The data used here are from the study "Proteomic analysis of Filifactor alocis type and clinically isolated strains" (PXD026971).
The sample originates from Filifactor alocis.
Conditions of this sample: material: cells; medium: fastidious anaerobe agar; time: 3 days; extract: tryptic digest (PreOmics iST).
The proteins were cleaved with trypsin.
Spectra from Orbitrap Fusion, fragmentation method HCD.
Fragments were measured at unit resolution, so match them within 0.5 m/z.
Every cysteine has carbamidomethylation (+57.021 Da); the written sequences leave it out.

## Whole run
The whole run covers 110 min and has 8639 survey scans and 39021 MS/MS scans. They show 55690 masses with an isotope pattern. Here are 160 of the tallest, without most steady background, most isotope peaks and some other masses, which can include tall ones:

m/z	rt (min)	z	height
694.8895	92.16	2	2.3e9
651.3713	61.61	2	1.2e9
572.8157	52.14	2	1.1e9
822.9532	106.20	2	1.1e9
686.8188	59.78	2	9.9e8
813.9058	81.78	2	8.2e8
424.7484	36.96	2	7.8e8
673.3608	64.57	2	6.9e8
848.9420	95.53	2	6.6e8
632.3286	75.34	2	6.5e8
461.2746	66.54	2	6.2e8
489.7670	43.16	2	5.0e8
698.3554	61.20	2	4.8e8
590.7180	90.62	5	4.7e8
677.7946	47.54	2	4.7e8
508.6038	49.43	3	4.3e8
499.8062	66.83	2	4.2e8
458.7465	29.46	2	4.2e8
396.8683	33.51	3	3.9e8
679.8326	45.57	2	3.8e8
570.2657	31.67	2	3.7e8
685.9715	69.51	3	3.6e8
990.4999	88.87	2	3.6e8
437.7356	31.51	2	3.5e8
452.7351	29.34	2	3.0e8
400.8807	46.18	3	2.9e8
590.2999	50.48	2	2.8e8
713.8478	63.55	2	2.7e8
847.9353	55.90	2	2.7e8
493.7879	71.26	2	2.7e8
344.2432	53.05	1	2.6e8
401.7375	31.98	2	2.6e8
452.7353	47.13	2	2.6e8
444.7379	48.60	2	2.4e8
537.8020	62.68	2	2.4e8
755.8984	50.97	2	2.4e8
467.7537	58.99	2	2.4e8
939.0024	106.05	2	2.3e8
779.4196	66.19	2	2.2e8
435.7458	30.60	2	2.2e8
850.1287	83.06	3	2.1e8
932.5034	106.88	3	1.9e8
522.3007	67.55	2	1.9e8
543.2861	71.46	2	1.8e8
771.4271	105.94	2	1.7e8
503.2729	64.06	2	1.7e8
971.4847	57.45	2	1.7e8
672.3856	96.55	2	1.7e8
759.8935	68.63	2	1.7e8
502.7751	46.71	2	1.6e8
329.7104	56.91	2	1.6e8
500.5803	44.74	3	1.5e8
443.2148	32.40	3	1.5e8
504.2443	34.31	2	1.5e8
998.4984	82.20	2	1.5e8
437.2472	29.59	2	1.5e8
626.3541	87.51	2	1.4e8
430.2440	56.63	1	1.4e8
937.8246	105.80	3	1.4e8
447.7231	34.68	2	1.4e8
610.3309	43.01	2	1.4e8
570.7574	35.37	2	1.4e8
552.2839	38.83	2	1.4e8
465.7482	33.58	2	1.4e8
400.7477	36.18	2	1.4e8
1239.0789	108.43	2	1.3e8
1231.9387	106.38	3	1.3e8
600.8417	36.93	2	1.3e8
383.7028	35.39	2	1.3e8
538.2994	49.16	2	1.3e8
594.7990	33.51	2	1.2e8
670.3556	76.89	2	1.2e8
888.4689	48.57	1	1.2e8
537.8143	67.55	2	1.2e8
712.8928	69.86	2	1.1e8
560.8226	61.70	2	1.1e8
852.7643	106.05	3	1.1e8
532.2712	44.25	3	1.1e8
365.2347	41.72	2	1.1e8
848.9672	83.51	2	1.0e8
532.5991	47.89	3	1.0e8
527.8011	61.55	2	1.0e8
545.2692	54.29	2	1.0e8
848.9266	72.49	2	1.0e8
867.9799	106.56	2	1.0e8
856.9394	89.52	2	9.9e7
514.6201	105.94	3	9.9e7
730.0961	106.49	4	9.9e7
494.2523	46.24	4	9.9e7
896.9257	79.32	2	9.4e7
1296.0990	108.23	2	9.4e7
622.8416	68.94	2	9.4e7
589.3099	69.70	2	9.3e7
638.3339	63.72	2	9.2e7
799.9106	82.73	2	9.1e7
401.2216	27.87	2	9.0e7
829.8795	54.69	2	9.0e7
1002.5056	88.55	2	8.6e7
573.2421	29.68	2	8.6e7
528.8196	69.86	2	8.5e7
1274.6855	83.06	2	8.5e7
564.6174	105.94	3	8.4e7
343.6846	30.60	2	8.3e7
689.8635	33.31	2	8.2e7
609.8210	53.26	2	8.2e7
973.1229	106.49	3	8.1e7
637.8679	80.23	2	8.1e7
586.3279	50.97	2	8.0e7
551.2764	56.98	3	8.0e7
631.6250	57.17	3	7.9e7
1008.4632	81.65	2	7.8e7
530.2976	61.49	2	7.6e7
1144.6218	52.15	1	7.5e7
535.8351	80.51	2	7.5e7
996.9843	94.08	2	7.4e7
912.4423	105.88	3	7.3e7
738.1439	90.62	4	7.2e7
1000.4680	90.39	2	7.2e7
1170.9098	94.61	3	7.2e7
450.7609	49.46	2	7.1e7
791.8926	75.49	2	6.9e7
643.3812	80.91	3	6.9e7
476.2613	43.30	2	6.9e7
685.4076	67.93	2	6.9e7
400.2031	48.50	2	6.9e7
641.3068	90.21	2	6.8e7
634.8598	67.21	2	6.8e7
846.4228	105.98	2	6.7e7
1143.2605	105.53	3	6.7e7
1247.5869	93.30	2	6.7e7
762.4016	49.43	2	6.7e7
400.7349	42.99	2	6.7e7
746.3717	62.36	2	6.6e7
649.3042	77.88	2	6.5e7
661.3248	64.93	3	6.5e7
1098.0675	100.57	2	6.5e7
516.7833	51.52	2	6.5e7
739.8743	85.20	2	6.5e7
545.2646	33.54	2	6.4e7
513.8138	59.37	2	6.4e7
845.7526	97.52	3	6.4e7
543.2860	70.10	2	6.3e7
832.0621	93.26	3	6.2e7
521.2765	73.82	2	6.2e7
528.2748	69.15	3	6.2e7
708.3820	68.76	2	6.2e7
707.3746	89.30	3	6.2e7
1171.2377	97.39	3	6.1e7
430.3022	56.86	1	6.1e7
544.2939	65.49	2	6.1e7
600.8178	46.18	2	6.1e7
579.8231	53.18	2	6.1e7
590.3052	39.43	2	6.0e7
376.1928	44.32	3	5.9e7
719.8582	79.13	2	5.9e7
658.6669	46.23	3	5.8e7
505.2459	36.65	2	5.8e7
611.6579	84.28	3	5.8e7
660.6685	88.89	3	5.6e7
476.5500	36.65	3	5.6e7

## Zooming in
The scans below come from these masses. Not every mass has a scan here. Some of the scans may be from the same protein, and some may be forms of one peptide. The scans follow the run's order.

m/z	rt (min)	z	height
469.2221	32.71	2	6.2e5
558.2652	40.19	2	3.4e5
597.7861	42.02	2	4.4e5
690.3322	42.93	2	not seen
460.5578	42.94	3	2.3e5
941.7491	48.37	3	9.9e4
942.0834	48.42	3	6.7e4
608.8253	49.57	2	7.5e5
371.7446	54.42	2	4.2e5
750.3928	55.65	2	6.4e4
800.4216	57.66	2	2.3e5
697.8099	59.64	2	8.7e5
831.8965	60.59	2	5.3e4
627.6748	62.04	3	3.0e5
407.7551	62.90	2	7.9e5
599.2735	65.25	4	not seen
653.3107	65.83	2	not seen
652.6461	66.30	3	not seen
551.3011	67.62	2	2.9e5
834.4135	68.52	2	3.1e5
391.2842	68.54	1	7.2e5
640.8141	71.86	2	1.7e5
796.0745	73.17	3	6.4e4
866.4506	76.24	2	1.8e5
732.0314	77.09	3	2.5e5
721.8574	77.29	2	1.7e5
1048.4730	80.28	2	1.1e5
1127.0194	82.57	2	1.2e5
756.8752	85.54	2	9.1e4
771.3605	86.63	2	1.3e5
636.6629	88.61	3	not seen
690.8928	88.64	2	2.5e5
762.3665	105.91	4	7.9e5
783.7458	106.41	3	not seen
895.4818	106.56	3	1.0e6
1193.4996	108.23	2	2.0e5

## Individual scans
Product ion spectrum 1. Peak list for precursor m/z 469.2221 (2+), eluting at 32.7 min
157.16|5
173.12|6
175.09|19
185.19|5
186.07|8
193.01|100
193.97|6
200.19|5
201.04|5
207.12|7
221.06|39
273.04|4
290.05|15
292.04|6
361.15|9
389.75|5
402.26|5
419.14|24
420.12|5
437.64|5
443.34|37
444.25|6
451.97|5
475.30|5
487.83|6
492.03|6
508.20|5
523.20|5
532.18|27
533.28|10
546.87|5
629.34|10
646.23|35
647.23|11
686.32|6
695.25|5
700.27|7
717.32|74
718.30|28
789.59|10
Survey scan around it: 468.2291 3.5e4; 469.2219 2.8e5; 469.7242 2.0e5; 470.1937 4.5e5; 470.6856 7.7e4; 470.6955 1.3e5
Peak labels: y1 = 175.09 | y2 = 290.05 | y3 = 419.14 | y4 = 532.18 | y5 = 646.23 | y6 = 717.32 | b2 = 221.06 | b3 = 292.04 | y2-NH3 = 273.04 | y6-NH3 = 700.27 | a2 = 193.01 | y3 iso1 = 420.12 | y4 iso1 = 533.28 | y5 iso1 = 647.23 | y6 iso1 = 718.30
Top hit: GYANIEDR (confident, 99%)
Source protein: DUF2974 domain-containing protein (HMPREF0389_01465, D6GTM7)

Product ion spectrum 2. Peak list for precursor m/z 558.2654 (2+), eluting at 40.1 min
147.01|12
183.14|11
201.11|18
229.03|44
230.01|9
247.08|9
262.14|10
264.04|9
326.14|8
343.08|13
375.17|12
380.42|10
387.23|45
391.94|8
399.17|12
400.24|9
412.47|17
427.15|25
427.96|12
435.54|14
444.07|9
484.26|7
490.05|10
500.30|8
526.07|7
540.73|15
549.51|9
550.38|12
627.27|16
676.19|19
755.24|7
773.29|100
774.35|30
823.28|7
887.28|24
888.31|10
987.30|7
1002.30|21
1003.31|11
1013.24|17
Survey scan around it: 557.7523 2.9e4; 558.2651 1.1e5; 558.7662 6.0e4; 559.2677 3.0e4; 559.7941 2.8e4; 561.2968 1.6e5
Peak labels: y1 = 147.01 | y2 = 262.14 | y3 = 375.17 | y4 = 490.05 | y6 = 676.19 | y7 = 773.29 | y7(2+) = 387.23 | y8 = 887.28 | y8(2+) = 444.07 | y9 = 1002.30 | b2 = 229.03 | b3 = 343.08 | y7-H2O = 755.24 | b3-NH3 = 326.14 | a2 = 201.11 | y7 iso1 = 774.35 | y8 iso1 = 888.31 | y9 iso1 = 1003.31
Top hit: LDNPGEDIDK (confident, 99%)
Source protein: histidine kinase (HMPREF0389_00697, D6GPS4)

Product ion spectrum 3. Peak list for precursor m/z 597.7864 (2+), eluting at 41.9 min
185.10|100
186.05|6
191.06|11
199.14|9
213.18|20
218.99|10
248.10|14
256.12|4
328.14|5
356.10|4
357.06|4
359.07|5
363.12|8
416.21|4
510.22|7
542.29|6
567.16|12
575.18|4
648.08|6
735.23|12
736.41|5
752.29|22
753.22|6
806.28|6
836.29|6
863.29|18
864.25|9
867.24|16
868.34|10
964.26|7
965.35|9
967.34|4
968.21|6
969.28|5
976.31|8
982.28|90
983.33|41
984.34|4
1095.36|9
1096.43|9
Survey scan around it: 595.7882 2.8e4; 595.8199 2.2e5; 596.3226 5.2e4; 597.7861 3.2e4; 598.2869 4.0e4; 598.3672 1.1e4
Peak labels: y2 = 248.10 | y3 = 363.12 | y4 = 510.22 | y5 = 567.16 | y7 = 752.29 | y8 = 867.24 | y9 = 982.28 | y10 = 1095.36 | b2 = 213.18 | b3 = 328.14 | y7-NH3 = 735.23 | y9-H2O = 964.26 | y9-NH3 = 965.35 | a2 = 185.10 | y7-NH3 iso1 = 736.41 | y7 iso1 = 753.22 | y8 iso1 = 868.34 | y9 iso1 = 983.33
Top hit: VIDDGQGFDTK (confident, 99%)
Source protein: histidine kinase (HMPREF0389_00697, D6GPS4)

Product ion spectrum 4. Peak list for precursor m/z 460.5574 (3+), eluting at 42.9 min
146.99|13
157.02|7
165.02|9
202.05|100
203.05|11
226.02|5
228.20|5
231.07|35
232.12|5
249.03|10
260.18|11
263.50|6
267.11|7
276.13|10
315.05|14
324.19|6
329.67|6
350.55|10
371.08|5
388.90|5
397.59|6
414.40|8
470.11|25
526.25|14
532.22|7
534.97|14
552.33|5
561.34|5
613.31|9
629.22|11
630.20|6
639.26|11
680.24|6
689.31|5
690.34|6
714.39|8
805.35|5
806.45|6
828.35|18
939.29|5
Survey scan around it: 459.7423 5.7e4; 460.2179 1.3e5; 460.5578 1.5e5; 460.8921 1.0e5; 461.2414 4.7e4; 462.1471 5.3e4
Peak labels: y1 = 146.99 | y2 = 260.18 | y4 = 526.25 | y5 = 613.31 | y6 = 714.39 | y7 = 828.35 | a2 = 249.03
Top hit: EFFQNTSHELK (confident, 99%)
Source protein: histidine kinase (HMPREF0389_00697, D6GPS4)

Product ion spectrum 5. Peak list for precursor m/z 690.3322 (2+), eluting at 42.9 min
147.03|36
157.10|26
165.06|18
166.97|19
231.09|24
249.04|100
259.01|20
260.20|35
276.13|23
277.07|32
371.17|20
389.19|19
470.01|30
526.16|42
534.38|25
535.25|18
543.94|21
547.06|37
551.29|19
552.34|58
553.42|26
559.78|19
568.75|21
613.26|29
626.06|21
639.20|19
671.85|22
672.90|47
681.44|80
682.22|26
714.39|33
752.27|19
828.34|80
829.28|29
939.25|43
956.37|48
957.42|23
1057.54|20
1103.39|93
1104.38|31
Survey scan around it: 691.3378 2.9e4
The same neutral mass as scan 4, at another charge and at about the same time. Shared peaks include scan 4's y1, y2, y4, y5, y6 and y7.
Peak labels: y1 = 147.03 | y2 = 260.20 | y3 = 389.19 | y4 = 526.16 | y5 = 613.26 | y6 = 714.39 | y7 = 828.34 | y8 = 956.37 | y9 = 1103.39 | y10(2+) = 626.06 | b2 = 277.07 | y3-H2O = 371.17 | b2-H2O = 259.01 | a2 = 249.04 | b4 or y9(2+) = 552.34 | precursor-H2O(2+) = 681.44 | y7 iso1 = 829.28 | y8 iso1 = 957.42 | y9 iso1 = 1104.38
Top hit: EFFQNTSHELK (confident, 99%)
Source protein: histidine kinase (HMPREF0389_00697, D6GPS4)

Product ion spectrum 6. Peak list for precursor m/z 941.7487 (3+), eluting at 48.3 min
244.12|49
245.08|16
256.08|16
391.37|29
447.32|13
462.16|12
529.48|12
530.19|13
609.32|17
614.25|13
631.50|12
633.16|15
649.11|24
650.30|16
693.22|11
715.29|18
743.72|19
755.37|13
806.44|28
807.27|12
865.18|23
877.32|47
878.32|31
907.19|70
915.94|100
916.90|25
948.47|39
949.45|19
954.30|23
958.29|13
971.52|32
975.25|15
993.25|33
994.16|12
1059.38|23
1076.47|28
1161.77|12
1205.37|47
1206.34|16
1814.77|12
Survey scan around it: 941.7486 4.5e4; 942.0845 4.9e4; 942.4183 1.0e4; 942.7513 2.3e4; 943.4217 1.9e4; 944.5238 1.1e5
Peak labels: y2 = 244.12 | y3 = 391.37 | y4 = 462.16 | y7 = 806.44 | y8 = 877.32 | y9 = 948.47 | y10 = 1076.47 | y11 = 1205.37 | y17(2+) = 915.94 | b7 = 649.11 | b9 = 865.18 | b10 = 993.25 | y10-NH3 = 1059.38 | b10-H2O = 975.25 | y17-H2O(2+) or y17-NH3(2+) = 907.19 | y7 iso1 = 807.27 | y8 iso1 = 878.32 | y9 iso1 = 949.45 | b10 iso1 = 994.16 | y11 iso1 = 1206.34
Top hit: SDSSSNATDQPASNQQEQAANTEAFPK (fairly confident, 90%)
Source protein: Antioxidant, AhpC/TSA family (HMPREF0389_01080, D6GQV4)

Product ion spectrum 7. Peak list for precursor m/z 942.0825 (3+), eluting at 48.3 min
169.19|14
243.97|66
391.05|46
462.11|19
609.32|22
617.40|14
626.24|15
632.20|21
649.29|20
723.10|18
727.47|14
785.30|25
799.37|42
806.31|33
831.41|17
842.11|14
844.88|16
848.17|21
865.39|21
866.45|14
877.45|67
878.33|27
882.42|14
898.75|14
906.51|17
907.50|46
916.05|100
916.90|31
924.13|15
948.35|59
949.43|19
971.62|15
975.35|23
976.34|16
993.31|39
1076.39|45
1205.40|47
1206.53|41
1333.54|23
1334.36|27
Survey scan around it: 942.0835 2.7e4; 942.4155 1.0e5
Peak labels: y2 = 243.97 | y3 = 391.05 | y4 = 462.11 | y7 = 806.31 | y8 = 877.45 | y9 = 948.35 | y10 = 1076.39 | y11 = 1205.40 | y12 = 1333.54 | y17(2+) = 916.05 | b7 = 649.29 | b10 = 993.31 | b7-NH3 = 632.20 | b9-NH3 = 848.17 | b10-H2O = 975.35 | b9 or b17-H2O(2+) = 865.39 | y8 iso1 = 878.33 | y9 iso1 = 949.43 | b10-H2O iso1 = 976.34 | y11 iso1 = 1206.53
Top hit: SDSSSNATDQPASNQQEQAANTEAFPK via the M+1 peak (confident, 98%)
Source protein: Antioxidant, AhpC/TSA family (HMPREF0389_01080, D6GQV4)

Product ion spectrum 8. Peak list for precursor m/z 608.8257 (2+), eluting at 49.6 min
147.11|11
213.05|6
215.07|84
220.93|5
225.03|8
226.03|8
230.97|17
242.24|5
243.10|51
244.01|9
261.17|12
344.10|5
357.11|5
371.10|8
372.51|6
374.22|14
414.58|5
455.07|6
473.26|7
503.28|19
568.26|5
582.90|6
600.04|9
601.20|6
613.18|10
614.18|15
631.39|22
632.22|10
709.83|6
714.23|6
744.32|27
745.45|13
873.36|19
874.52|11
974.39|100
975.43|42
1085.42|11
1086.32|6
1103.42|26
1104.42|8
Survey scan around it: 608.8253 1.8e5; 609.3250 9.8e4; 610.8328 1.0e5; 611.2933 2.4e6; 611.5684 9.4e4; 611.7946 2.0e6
Peak labels: y1 = 147.11 | y2 = 261.17 | y3 = 374.22 | y4 = 503.28 | y5 = 631.39 | y6 = 744.32 | y7 = 873.36 | y8 = 974.39 | y9 = 1103.42 | b2 = 243.10 | b3 = 344.10 | b4 = 473.26 | b6 = 714.23 | y3-NH3 = 357.11 | y5-H2O = 613.18 | y5-NH3 = 614.18 | y9-H2O = 1085.42 | b2-H2O = 225.03 | b4-H2O = 455.07 | b5-H2O = 568.26 | a2 = 215.07 | precursor-H2O(2+) = 600.04 | y5 iso1 = 632.22 | y6 iso1 = 745.45 | y7 iso1 = 874.52 | y8 iso1 = 975.43 | y9-H2O iso1 = 1086.32 | y9 iso1 = 1104.42
Top hit: IETEIQELNK (confident, 99%)
Source protein: Antioxidant, AhpC/TSA family (HMPREF0389_01080, D6GQV4)

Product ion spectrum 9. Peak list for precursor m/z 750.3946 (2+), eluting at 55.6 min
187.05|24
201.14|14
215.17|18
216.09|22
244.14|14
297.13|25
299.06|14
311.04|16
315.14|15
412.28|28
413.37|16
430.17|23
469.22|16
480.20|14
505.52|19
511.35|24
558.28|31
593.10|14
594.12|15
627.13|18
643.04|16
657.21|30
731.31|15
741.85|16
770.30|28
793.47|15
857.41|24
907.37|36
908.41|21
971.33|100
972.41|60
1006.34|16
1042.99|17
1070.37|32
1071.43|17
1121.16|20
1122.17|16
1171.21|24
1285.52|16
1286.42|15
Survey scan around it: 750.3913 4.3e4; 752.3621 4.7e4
Peak labels: y4 = 558.28 | y5 = 657.21 | y6 = 770.30 | y7 = 857.41 | y8 = 971.33 | y9 = 1070.37 | y11 = 1285.52 | b2 = 215.17 | b4 = 430.17 | b3-H2O = 311.04 | b4-H2O = 412.28 | b5-H2O = 511.35 | a2 = 187.05 | b6 or y11(2+) = 643.04 | y8 iso1 = 972.41 | y9 iso1 = 1071.43 | y11 iso1 = 1286.42
Top hit: LTNTVNSIVYM(+15.99)TK (confident, 99%)
Source protein: histidine kinase (HMPREF0389_00697, D6GPS4)

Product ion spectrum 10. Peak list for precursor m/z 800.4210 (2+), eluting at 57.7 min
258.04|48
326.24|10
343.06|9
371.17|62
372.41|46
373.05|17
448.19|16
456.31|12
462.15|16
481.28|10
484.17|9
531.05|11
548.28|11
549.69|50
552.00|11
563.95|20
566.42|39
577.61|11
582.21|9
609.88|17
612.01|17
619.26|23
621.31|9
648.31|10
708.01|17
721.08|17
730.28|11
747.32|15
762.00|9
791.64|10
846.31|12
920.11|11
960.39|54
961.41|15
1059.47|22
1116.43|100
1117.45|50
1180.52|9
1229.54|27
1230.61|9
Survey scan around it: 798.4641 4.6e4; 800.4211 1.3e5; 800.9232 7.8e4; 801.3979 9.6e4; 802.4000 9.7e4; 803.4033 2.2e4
Peak labels: y5 = 548.28 | y6 = 619.26 | y7 = 747.32 | y8 = 846.31 | y9 = 960.39 | y10 = 1059.47 | y11 = 1116.43 | y12 = 1229.54 | b3 = 258.04 | b4 = 371.17 | b5 = 484.17 | y7-NH3 = 730.28 | y11-H2O(2+) = 549.69 | a4 = 343.06 | a5 = 456.31 | precursor-H2O(2+) = 791.64 | y9 iso1 = 961.41 | y11 iso1 = 1117.45 | y12 iso1 = 1230.61
Top hit: GAELIGVNVQAGESQK (confident, 99%)
Source protein: Antioxidant, AhpC/TSA family (HMPREF0389_01080, D6GQV4)

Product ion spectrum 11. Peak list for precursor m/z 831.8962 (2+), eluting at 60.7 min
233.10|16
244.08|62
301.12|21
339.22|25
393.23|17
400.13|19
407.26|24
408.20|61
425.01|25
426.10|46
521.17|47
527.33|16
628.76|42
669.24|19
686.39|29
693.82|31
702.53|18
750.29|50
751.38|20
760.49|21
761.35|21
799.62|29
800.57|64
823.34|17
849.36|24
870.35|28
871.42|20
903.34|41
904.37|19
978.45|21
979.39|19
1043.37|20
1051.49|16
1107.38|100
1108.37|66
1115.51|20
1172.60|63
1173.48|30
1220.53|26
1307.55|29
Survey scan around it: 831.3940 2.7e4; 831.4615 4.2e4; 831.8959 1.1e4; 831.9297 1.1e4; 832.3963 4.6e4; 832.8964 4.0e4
Peak labels: nothing assigned
Top hit: none found

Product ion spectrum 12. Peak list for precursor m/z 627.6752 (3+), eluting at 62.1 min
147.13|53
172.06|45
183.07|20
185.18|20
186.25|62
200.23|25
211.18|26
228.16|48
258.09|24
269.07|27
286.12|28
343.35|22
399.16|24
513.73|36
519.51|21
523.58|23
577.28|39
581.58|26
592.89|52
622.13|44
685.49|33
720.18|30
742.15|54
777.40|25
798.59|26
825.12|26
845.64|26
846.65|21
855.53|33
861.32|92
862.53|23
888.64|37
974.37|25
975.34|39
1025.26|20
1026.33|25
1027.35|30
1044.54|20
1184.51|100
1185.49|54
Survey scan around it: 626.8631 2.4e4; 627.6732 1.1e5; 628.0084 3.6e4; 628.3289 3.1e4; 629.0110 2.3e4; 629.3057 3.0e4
Peak labels: y1 = 147.13 | y5 = 577.28 | y8 = 861.32 | y9 = 974.37 | y11 = 1184.51 | y11(2+) = 592.89 | y13(2+) = 685.49 | y14(2+) = 742.15 | y15(2+) = 798.59 | y16(2+) = 855.53 | b2 = 172.06 | b3 = 286.12 | b4 = 399.16 | b3-NH3 = 269.07 | b8-NH3 = 777.40 | a3 = 258.09 | y2-H2O or b4(2+) = 200.23 | y11 iso1 = 1185.49
Top hit: NGNIIGKPILGNIDDEAK (confident, 99%)
Source protein: Antioxidant, AhpC/TSA family (HMPREF0389_01080, D6GQV4)

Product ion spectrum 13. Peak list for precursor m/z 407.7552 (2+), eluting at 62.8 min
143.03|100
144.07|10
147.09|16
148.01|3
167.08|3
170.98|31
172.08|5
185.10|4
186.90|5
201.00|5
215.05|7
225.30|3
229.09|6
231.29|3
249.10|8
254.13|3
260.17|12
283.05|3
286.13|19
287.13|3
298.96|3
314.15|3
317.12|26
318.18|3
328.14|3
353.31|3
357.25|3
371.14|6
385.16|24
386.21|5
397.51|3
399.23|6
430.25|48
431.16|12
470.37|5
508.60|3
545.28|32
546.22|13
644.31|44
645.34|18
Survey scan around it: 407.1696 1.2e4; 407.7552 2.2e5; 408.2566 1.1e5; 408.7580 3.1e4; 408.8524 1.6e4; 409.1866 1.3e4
Peak labels: y1 = 147.09 | y2 = 260.17 | y3 = 317.12 | y4 = 430.25 | y5 = 545.28 | y6 = 644.31 | b2 = 170.98 | b4 = 385.16 | a2 = 143.03 | b4 iso1 = 386.21 | y4 iso1 = 431.16 | y5 iso1 = 546.22 | y6 iso1 = 645.34
Top hit: GLVDIGIK (confident, 99%)
Source protein: DUF2974 domain-containing protein (HMPREF0389_01465, D6GTM7)

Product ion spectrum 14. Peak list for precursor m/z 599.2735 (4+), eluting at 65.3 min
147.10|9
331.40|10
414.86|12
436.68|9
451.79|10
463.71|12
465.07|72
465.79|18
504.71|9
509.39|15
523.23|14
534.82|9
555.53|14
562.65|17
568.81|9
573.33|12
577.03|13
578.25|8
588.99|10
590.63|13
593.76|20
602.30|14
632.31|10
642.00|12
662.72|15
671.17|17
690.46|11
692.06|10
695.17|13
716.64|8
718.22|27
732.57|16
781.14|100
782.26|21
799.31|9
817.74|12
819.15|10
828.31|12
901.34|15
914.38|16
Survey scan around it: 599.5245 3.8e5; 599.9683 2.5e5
Peak labels: nothing assigned
Top hit: unassigned

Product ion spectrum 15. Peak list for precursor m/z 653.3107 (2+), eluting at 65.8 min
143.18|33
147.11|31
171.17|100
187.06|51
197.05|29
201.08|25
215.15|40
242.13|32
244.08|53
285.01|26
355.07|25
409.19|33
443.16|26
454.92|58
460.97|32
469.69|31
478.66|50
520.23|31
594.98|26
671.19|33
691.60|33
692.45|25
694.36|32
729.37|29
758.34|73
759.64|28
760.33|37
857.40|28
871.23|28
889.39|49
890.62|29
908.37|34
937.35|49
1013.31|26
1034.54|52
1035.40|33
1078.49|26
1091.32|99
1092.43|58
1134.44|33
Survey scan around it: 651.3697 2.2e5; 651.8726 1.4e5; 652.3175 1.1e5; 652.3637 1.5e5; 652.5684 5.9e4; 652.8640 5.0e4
Peak labels: y3 = 409.19 | y5 = 671.19 | y6 = 758.34 | y7 = 889.39 | y9 = 1091.32 | b2 = 215.15 | b2-H2O = 197.05 | a2 = 187.06 | y9 iso1 = 1092.43
Top hit: LTSDMSYVSFR (fairly confident, 90%)
Source protein: DUF2974 domain-containing protein (HMPREF0389_01465, D6GTM7)

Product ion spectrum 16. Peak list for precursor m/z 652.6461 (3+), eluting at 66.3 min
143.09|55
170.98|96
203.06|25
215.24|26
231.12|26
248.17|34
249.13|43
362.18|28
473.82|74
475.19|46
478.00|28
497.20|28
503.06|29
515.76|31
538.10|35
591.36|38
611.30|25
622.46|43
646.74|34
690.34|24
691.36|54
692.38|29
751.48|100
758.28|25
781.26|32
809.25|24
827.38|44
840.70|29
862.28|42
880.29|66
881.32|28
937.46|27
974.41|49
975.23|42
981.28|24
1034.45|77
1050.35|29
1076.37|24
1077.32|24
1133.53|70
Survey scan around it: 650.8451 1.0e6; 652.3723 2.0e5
Peak labels: y2 = 248.17 | y3 = 362.18 | y4 = 475.19 | y5 = 622.46 | y6 = 751.48 | y7 = 880.29 | y8 = 981.28 | b8 = 827.38 | b9 = 974.41 | b10(2+) = 538.10 | y2-NH3 = 231.12 | a2 = 249.13 | y7 iso1 = 881.32
Top hit: IYSHDGPGFTEEFLNTK via the M+1 peak (confident, 99%)
Source protein: DUF2974 domain-containing protein (HMPREF0389_01465, D6GTM7)

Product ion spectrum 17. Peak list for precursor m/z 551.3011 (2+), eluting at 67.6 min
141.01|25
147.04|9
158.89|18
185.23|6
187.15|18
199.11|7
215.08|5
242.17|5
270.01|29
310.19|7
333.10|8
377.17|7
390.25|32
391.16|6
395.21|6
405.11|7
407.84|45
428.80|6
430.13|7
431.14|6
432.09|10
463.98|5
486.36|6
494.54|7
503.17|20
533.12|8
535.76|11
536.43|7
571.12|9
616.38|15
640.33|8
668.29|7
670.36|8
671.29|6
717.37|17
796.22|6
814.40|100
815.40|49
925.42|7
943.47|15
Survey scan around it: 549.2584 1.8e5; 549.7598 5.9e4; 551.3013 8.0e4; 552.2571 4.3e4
Peak labels: y1 = 147.04 | y2 = 333.10 | y3 = 390.25 | y4 = 503.17 | y5 = 616.38 | y6 = 717.37 | y7 = 814.40 | y7(2+) = 407.84 | y8 = 943.47 | y8-H2O = 925.42 | b2-H2O = 141.01 | b3-H2O = 270.01 | y3 iso1 = 391.16 | y7 iso1 = 815.40
Top hit: GTEPTLLGWK (confident, 99%)
Source protein: DUF2974 domain-containing protein (HMPREF0389_01465, D6GTM7)

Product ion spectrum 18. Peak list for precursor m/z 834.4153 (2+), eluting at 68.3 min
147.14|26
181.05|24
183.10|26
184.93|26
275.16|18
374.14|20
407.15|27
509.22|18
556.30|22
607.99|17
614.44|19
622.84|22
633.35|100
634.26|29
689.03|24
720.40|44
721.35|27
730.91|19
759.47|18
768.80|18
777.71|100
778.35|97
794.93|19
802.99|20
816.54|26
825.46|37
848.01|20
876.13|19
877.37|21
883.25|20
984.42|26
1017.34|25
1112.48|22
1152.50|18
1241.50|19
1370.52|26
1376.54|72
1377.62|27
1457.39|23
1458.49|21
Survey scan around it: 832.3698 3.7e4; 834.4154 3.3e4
Peak labels: y1 = 147.14 | y3 = 407.15 | y5 = 633.35 | y7 = 883.25 | y8 = 984.42 | y9 = 1112.48 | y10 = 1241.50 | y11 = 1370.52 | y12 = 1457.39 | y13(2+) = 777.71 | b5 = 556.30 | y12-H2O(2+) = 720.40 | y13-H2O(2+) = 768.80 | b9-H2O = 1017.34 | a2 = 183.10 | precursor-H2O(2+) = 825.46 | y5 iso1 = 634.26 | y12 iso1 = 1458.49
Top hit: IPSEEQTSYPEFLK (confident, 98%)
Source protein: Antioxidant, AhpC/TSA family (HMPREF0389_01080, D6GQV4)

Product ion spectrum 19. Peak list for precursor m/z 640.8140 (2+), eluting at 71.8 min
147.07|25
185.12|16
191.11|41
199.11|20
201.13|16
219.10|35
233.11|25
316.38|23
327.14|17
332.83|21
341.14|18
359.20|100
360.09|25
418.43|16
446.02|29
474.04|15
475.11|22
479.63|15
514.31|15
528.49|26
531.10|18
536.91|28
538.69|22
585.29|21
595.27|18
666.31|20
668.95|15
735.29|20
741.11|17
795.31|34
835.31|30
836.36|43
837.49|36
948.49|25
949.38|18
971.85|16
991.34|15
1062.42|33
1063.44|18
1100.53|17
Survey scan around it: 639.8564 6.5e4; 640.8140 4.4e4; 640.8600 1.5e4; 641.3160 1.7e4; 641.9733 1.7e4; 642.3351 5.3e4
Peak labels: y1 = 147.07 | y3 = 359.20 | y7 = 835.31 | y7(2+) = 418.43 | y8 = 948.49 | y9 = 1062.42 | b2 = 219.10 | b3 = 332.83 | b4 = 446.02 | y3-H2O = 341.14 | b2-H2O = 201.13 | a2 = 191.11 | y3 iso1 = 360.09 | y8 iso1 = 949.38 | y9 iso1 = 1063.44
Top hit: M(+15.99)ANLTDIFPDK (leaning, 70%) / something unlisted (doubtful, 30%)
Source protein: histidine kinase (HMPREF0389_00697, D6GPS4), if the peptide is right

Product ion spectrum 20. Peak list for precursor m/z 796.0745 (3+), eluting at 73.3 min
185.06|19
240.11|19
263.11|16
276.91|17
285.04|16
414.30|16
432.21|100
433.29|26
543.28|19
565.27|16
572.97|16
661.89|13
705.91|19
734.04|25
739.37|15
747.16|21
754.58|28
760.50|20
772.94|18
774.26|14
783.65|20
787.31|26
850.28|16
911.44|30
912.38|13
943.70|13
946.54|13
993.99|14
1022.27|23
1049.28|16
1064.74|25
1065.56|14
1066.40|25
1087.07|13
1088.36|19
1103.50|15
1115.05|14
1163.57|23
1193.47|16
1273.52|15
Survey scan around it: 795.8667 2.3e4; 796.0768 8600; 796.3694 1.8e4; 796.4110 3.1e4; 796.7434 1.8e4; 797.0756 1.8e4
Peak labels: y4 = 432.21 | y12 = 1273.52 | y13(2+) = 705.91 | y14(2+) = 754.58 | y17(2+) = 911.44 | y21(2+) = 1115.05 | b6 = 565.27 | y4-H2O = 414.30 | b3-H2O = 240.11 | b8-H2O = 774.26 | y4 iso1 = 433.29
Top hit: GTVSGYNISPHGACVDILIPTSK (fairly confident, 90%)
Source protein: histidine kinase (HMPREF0389_00697, D6GPS4)

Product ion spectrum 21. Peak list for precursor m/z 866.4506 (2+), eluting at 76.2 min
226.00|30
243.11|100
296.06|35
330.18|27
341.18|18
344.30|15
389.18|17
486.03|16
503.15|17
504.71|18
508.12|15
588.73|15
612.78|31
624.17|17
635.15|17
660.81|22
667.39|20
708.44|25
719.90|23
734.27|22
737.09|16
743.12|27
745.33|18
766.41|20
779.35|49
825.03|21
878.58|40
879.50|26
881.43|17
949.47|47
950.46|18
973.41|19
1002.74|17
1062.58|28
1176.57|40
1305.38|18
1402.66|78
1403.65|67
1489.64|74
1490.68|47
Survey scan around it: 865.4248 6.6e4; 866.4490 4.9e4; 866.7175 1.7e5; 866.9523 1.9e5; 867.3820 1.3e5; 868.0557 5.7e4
Peak labels: y4 = 503.15 | y6 = 779.35 | y7 = 878.58 | y8 = 949.47 | y9 = 1062.58 | y10 = 1176.57 | y10(2+) = 588.73 | y12 = 1402.66 | y13 = 1489.64 | y13(2+) = 745.33 | b2 = 243.11 | b3 = 330.18 | b2-NH3 = 226.00 | y7 iso1 = 879.50 | y8 iso1 = 950.46 | y12 iso1 = 1403.65 | y13 iso1 = 1490.68
Top hit: NQSPENLAVIYENIK (confident, 99%)
Source protein: Immunity protein Imm33 domain-containing protein (HMPREF0389_01325, D6GT87)

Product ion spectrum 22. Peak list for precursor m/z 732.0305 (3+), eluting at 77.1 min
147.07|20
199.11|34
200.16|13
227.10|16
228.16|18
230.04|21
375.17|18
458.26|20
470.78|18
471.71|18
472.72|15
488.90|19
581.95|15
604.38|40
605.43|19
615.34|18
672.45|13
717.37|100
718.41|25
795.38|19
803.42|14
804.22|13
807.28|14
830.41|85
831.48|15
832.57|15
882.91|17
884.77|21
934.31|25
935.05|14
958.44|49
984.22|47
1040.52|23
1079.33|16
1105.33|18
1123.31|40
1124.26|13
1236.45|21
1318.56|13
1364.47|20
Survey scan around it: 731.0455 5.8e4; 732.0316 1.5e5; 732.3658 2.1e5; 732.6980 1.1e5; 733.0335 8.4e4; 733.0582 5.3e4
Peak labels: y1 = 147.07 | y3 = 375.17 | y5 = 604.38 | y6 = 717.37 | y7 = 830.41 | y8 = 958.44 | b2 = 230.04 | b9 = 1123.31 | b10 = 1236.45 | b11 = 1364.47 | y5 iso1 = 605.43 | y6 iso1 = 718.41 | y7 iso1 = 831.48 | b9 iso1 = 1124.26
Top hit: TKEEFTEEELQILNDDIK (fairly confident, 90%)
Source protein: Antioxidant, AhpC/TSA family (HMPREF0389_01080, D6GQV4)

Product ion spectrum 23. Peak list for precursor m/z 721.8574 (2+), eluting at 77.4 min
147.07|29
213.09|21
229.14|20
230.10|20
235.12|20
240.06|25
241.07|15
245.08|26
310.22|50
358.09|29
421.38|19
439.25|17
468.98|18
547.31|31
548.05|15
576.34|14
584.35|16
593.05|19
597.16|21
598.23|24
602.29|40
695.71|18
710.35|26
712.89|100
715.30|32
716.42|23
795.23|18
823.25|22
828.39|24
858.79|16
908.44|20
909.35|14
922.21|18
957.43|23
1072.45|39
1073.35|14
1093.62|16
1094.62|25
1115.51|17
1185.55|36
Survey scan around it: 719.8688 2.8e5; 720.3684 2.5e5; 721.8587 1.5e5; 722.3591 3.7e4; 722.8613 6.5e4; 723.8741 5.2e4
Peak labels: y1 = 147.07 | y2 = 310.22 | y3 = 439.25 | y4 = 602.29 | y5 = 715.30 | y5(2+) = 358.09 | y6 = 828.39 | y7 = 957.43 | y8 = 1072.45 | y9 = 1185.55 | b2-H2O = 240.06 | b5-H2O = 597.16 | b5-NH3 = 598.23 | b6-H2O = 710.35 | b9-H2O = 1115.51 | a2 = 230.10 | precursor-H2O(2+) = 712.89 | y8 iso1 = 1073.35
Top hit: QEIDEILYEYK (confident, 99%)
Source protein: Immunity protein Imm33 domain-containing protein (HMPREF0389_01325, D6GT87)

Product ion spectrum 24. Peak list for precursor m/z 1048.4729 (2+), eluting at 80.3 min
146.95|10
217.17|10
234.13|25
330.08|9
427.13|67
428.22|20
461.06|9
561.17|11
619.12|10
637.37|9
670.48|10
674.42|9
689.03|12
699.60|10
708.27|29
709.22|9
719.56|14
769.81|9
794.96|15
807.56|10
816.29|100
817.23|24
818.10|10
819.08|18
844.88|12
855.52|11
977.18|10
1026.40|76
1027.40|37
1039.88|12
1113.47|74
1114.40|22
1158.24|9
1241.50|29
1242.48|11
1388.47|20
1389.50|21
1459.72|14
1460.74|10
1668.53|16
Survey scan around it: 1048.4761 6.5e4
Peak labels: y7 = 816.29 | y9 = 1026.40 | y10 = 1113.47 | y11 = 1241.50 | y12 = 1388.47 | y13 = 1459.72 | b5 = 637.37 | b6 = 708.27 | b7 = 855.52 | b5-H2O = 619.12 | a2 = 217.17 | b6 iso1 = 709.22 | y7 iso1 = 817.23 | y9 iso1 = 1027.40 | y10 iso1 = 1114.40 | y11 iso1 = 1242.48 | y12 iso1 = 1389.50 | y13 iso1 = 1460.74
Top hit: EDFNMAFQSPIPSQEEAR (fairly confident, 90%)
Source protein: DUF2974 domain-containing protein (HMPREF0389_01465, D6GTM7)

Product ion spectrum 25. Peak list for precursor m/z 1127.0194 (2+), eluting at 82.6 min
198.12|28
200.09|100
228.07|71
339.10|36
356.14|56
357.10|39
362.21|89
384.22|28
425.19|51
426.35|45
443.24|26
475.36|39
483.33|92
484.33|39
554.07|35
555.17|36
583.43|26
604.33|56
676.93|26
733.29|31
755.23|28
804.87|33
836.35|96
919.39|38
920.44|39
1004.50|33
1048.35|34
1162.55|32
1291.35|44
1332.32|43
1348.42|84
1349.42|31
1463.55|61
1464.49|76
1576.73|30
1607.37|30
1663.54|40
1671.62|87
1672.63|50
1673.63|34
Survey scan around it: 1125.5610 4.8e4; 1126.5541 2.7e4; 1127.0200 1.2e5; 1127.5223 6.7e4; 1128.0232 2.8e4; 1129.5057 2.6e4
Peak labels: y3 = 362.21 | y4 = 475.36 | y5 = 604.33 | y6 = 733.29 | y7 = 919.39 | y8 = 1048.35 | y9 = 1162.55 | y10 = 1291.35 | y11 = 1348.42 | y12 = 1463.55 | y13 = 1576.73 | y14 = 1663.54 | b2 = 228.07 | b3 = 356.14 | b4 = 443.24 | b6 = 676.93 | b3-NH3 = 339.10 | b4-H2O = 425.19 | a2 = 200.09 | y11 iso1 = 1349.42
Top hit: NIQSFSIDGENEWEEINTK (confident, 99%)
Source protein: histidine kinase (HMPREF0389_00697, D6GPS4)

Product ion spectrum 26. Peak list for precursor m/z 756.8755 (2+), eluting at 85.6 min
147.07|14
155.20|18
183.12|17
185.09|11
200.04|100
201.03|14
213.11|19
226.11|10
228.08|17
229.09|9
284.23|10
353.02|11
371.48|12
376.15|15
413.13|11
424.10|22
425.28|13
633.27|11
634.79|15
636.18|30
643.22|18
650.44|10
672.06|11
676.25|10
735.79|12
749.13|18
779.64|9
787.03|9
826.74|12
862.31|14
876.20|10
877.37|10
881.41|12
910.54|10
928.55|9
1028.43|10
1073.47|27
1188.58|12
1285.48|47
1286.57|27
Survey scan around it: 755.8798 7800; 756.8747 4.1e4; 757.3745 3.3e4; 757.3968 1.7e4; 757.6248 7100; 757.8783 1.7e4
Peak labels: y1 = 147.07 | y3 = 424.10 | y5 = 650.44 | y7 = 910.54 | y8 = 1073.47 | y9 = 1188.58 | y10 = 1285.48 | y10(2+) = 643.22 | b2 = 228.08 | y5-NH3 = 633.27 | a2 = 200.04 | y10 iso1 = 1286.57
Top hit: NIPDYMEIIYNK (confident, 99%)
Source protein: Uncharacterized protein (HMPREF0389_00614, D6GPJ3)

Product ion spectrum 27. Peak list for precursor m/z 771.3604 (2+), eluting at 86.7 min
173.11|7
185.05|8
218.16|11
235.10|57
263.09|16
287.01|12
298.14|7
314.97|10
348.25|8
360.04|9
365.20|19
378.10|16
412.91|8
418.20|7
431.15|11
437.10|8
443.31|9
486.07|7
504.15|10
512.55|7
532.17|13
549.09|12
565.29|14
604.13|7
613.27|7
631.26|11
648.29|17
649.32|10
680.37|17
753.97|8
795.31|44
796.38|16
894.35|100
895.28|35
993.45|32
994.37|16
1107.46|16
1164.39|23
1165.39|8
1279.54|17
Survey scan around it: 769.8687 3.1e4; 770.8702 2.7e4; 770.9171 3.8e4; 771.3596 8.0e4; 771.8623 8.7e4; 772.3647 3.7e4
Peak labels: y2 = 218.16 | y3 = 365.20 | y5 = 565.29 | y6 = 680.37 | y7 = 795.31 | y8 = 894.35 | y9 = 993.45 | y10 = 1107.46 | y11 = 1164.39 | y12 = 1279.54 | b2 = 263.09 | b3 = 378.10 | b5 = 549.09 | b6 = 648.29 | b3-H2O = 360.04 | b5-NH3 = 532.17 | a2 = 235.10 | b6-NH3 or y12-H2O(2+) = 631.26 | y7 iso1 = 796.38 | y8 iso1 = 895.28 | y9 iso1 = 994.37 | y11 iso1 = 1165.39
Top hit: DFDGNVVDDSLFAK (confident, 99%)
Source protein: Antioxidant, AhpC/TSA family (HMPREF0389_01080, D6GQV4)

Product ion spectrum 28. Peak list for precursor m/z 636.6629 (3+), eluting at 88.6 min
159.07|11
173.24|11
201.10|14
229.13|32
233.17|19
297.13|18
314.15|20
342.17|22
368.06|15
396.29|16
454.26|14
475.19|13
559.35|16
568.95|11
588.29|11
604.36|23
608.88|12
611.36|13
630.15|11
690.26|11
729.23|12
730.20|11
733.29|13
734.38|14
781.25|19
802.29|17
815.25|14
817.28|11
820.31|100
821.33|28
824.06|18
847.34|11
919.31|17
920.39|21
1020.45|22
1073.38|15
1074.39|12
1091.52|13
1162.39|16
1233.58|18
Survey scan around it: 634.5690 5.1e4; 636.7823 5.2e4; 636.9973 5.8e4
Peak labels: y4 = 475.19 | y5 = 604.36 | y6 = 733.29 | y7 = 820.31 | y8 = 919.31 | y9 = 1020.45 | y10 = 1091.52 | y11 = 1162.39 | y12 = 1233.58 | b3 = 229.13 | b4 = 342.17 | b9 = 817.28 | b13(2+) = 588.29 | y7-H2O = 802.29 | b8-NH3 = 729.23 | a3 = 201.10 | a4 = 314.15 | y7 iso1 = 821.33
Top hit: GGNLAVYAAATVSEELQSK (confident, 99%)
Source protein: DUF2974 domain-containing protein (HMPREF0389_01465, D6GTM7)

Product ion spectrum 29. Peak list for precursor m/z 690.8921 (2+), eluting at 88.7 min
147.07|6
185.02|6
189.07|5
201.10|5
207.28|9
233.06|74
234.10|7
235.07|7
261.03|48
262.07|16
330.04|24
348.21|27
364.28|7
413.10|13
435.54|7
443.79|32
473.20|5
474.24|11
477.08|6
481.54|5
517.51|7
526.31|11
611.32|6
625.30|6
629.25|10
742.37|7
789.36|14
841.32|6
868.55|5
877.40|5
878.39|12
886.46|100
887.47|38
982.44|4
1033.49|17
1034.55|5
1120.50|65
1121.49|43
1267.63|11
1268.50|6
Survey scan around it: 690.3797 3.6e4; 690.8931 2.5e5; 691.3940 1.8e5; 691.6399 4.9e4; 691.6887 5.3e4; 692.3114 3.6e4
Peak labels: y1 = 147.07 | y2 = 262.07 | y4 = 474.24 | y7 = 789.36 | y8 = 886.46 | y8(2+) = 443.79 | y9 = 1033.49 | y9(2+) = 517.51 | y10 = 1120.50 | y11 = 1267.63 | b2 = 261.03 | b3 = 348.21 | y8-H2O = 868.55 | y11-H2O(2+) = 625.30 | b3-H2O = 330.04 | b4-H2O = 477.08 | a2 = 233.06 | y8 iso1 = 887.47 | y9 iso1 = 1034.55 | y10 iso1 = 1121.49 | y11 iso1 = 1268.50
Top hit: IFSFPTTIIVDK (confident, 99%)
Source protein: Antioxidant, AhpC/TSA family (HMPREF0389_01080, D6GQV4)

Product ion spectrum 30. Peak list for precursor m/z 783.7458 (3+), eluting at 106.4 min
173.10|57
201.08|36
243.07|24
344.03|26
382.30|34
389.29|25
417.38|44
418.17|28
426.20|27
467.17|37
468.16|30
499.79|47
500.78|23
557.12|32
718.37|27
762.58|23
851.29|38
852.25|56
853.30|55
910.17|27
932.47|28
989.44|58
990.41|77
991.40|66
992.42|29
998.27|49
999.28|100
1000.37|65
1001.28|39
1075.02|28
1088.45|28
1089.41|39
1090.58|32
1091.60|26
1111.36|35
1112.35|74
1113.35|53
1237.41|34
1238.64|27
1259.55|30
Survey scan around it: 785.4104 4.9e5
Peak labels: nothing assigned
Top hit: no peptide assigned

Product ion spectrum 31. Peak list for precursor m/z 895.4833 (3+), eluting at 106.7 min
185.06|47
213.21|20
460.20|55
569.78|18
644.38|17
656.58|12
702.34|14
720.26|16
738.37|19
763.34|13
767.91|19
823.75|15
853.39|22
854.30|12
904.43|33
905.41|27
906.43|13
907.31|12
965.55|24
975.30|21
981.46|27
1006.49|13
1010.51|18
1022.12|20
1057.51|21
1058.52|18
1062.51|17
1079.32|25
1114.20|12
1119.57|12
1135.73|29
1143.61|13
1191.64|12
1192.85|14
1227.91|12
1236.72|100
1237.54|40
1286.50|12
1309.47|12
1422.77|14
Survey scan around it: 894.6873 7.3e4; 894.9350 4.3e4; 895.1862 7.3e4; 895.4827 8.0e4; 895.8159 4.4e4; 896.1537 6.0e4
Peak labels: y6 = 738.37 | y7 = 853.39 | y8 = 981.46 | y11 = 1309.47 | y12 = 1422.77 | y18(2+) = 1022.12 | y19(2+) = 1079.32 | y20(2+) = 1135.73 | y22(2+) = 1236.72 | y23(2+) = 1286.50 | b2 = 213.21 | a2 = 185.06 | y7 iso1 = 854.30
Top hit: IVSDLNIAADHILSQIQDSLSLYR (confident, 99%)
Source protein: histidine kinase (HMPREF0389_00697, D6GPS4)

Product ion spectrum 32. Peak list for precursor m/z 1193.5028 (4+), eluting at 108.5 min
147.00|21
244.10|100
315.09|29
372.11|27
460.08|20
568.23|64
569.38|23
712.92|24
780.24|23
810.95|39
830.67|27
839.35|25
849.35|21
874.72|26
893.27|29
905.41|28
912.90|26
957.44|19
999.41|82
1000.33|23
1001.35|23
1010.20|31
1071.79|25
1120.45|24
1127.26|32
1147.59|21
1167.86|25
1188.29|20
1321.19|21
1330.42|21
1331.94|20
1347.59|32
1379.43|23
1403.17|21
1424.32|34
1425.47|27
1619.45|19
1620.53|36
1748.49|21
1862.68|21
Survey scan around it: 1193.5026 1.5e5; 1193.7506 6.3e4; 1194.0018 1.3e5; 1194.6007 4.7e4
Peak labels: nothing assigned
Top hit: unassigned

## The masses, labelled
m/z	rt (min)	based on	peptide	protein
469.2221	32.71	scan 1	GYANIEDR	DUF2974 domain-containing protein (D6GTM7)
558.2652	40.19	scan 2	LDNPGEDIDK	histidine kinase (D6GPS4)
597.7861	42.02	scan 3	VIDDGQGFDTK	histidine kinase (D6GPS4)
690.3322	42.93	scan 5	EFFQNTSHELK	histidine kinase (D6GPS4)
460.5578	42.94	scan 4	EFFQNTSHELK	histidine kinase (D6GPS4)
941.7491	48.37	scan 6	SDSSSNATDQPASNQQEQAANTEAFPK	Antioxidant, AhpC/TSA family (D6GQV4)
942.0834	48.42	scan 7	SDSSSNATDQPASNQQEQAANTEAFPK via the M+1 peak	Antioxidant, AhpC/TSA family (D6GQV4)
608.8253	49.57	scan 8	IETEIQELNK	Antioxidant, AhpC/TSA family (D6GQV4)
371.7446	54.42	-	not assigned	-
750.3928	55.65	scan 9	LTNTVNSIVYM(+15.99)TK	histidine kinase (D6GPS4)
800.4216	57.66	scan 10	GAELIGVNVQAGESQK	Antioxidant, AhpC/TSA family (D6GQV4)
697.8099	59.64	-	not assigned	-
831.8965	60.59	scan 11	not assigned	-
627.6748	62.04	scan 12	NGNIIGKPILGNIDDEAK	Antioxidant, AhpC/TSA family (D6GQV4)
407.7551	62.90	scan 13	GLVDIGIK	DUF2974 domain-containing protein (D6GTM7)
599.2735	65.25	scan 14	not assigned	-
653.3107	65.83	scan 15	LTSDMSYVSFR	DUF2974 domain-containing protein (D6GTM7)
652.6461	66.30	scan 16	IYSHDGPGFTEEFLNTK via the M+1 peak	DUF2974 domain-containing protein (D6GTM7)
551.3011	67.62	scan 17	GTEPTLLGWK	DUF2974 domain-containing protein (D6GTM7)
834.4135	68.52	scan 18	IPSEEQTSYPEFLK	Antioxidant, AhpC/TSA family (D6GQV4)
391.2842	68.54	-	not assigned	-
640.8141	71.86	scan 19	M(+15.99)ANLTDIFPDK (uncertain)	histidine kinase (D6GPS4), if the peptide is right
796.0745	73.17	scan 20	GTVSGYNISPHGACVDILIPTSK	histidine kinase (D6GPS4)
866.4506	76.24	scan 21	NQSPENLAVIYENIK	Immunity protein Imm33 domain-containing protein (D6GT87)
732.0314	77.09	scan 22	TKEEFTEEELQILNDDIK	Antioxidant, AhpC/TSA family (D6GQV4)
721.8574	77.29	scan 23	QEIDEILYEYK	Immunity protein Imm33 domain-containing protein (D6GT87)
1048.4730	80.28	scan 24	EDFNMAFQSPIPSQEEAR	DUF2974 domain-containing protein (D6GTM7)
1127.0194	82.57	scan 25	NIQSFSIDGENEWEEINTK	histidine kinase (D6GPS4)
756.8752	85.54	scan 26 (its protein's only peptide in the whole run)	NIPDYMEIIYNK	Uncharacterized protein (D6GPJ3) (rests on one peptide)
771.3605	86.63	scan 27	DFDGNVVDDSLFAK	Antioxidant, AhpC/TSA family (D6GQV4)
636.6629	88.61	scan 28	GGNLAVYAAATVSEELQSK	DUF2974 domain-containing protein (D6GTM7)
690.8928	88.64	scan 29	IFSFPTTIIVDK	Antioxidant, AhpC/TSA family (D6GQV4)
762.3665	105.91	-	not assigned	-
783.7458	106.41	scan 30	not assigned	-
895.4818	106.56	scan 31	IVSDLNIAADHILSQIQDSLSLYR	histidine kinase (D6GPS4)
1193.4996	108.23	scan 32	not assigned	-

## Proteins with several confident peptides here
- Scans 1, 13, 15, 16, 17, 24 and 28: 7 peptides of DUF2974 domain-containing protein (HMPREF0389_01465, D6GTM7). These scans cover residues 113-151, 173-191, 195-219 and 348-355 of its 363 residues.
- Scans 2, 3, 4, 5, 9, 20, 25 and 31: 7 peptides of histidine kinase (HMPREF0389_00697, D6GPS4). These scans cover residues 39-62, 193-211, 237-247, 284-306, 387-397 and 430-452 of its 483 residues. Scan 19 may belong here too.
- Scans 6, 7, 8, 10, 12, 18, 22, 27 and 29: 8 peptides of Antioxidant, AhpC/TSA family (HMPREF0389_01080, D6GQV4). These scans cover residues 26-52, 57-70, 104-119, 154-183, 246-259, 265-282 and 287-296 of its 300 residues.
- Scans 21 and 23: 2 peptides of Immunity protein Imm33 domain-containing protein (HMPREF0389_01325, D6GT87). These scans cover residues 117-127 and 136-150 of its 181 residues.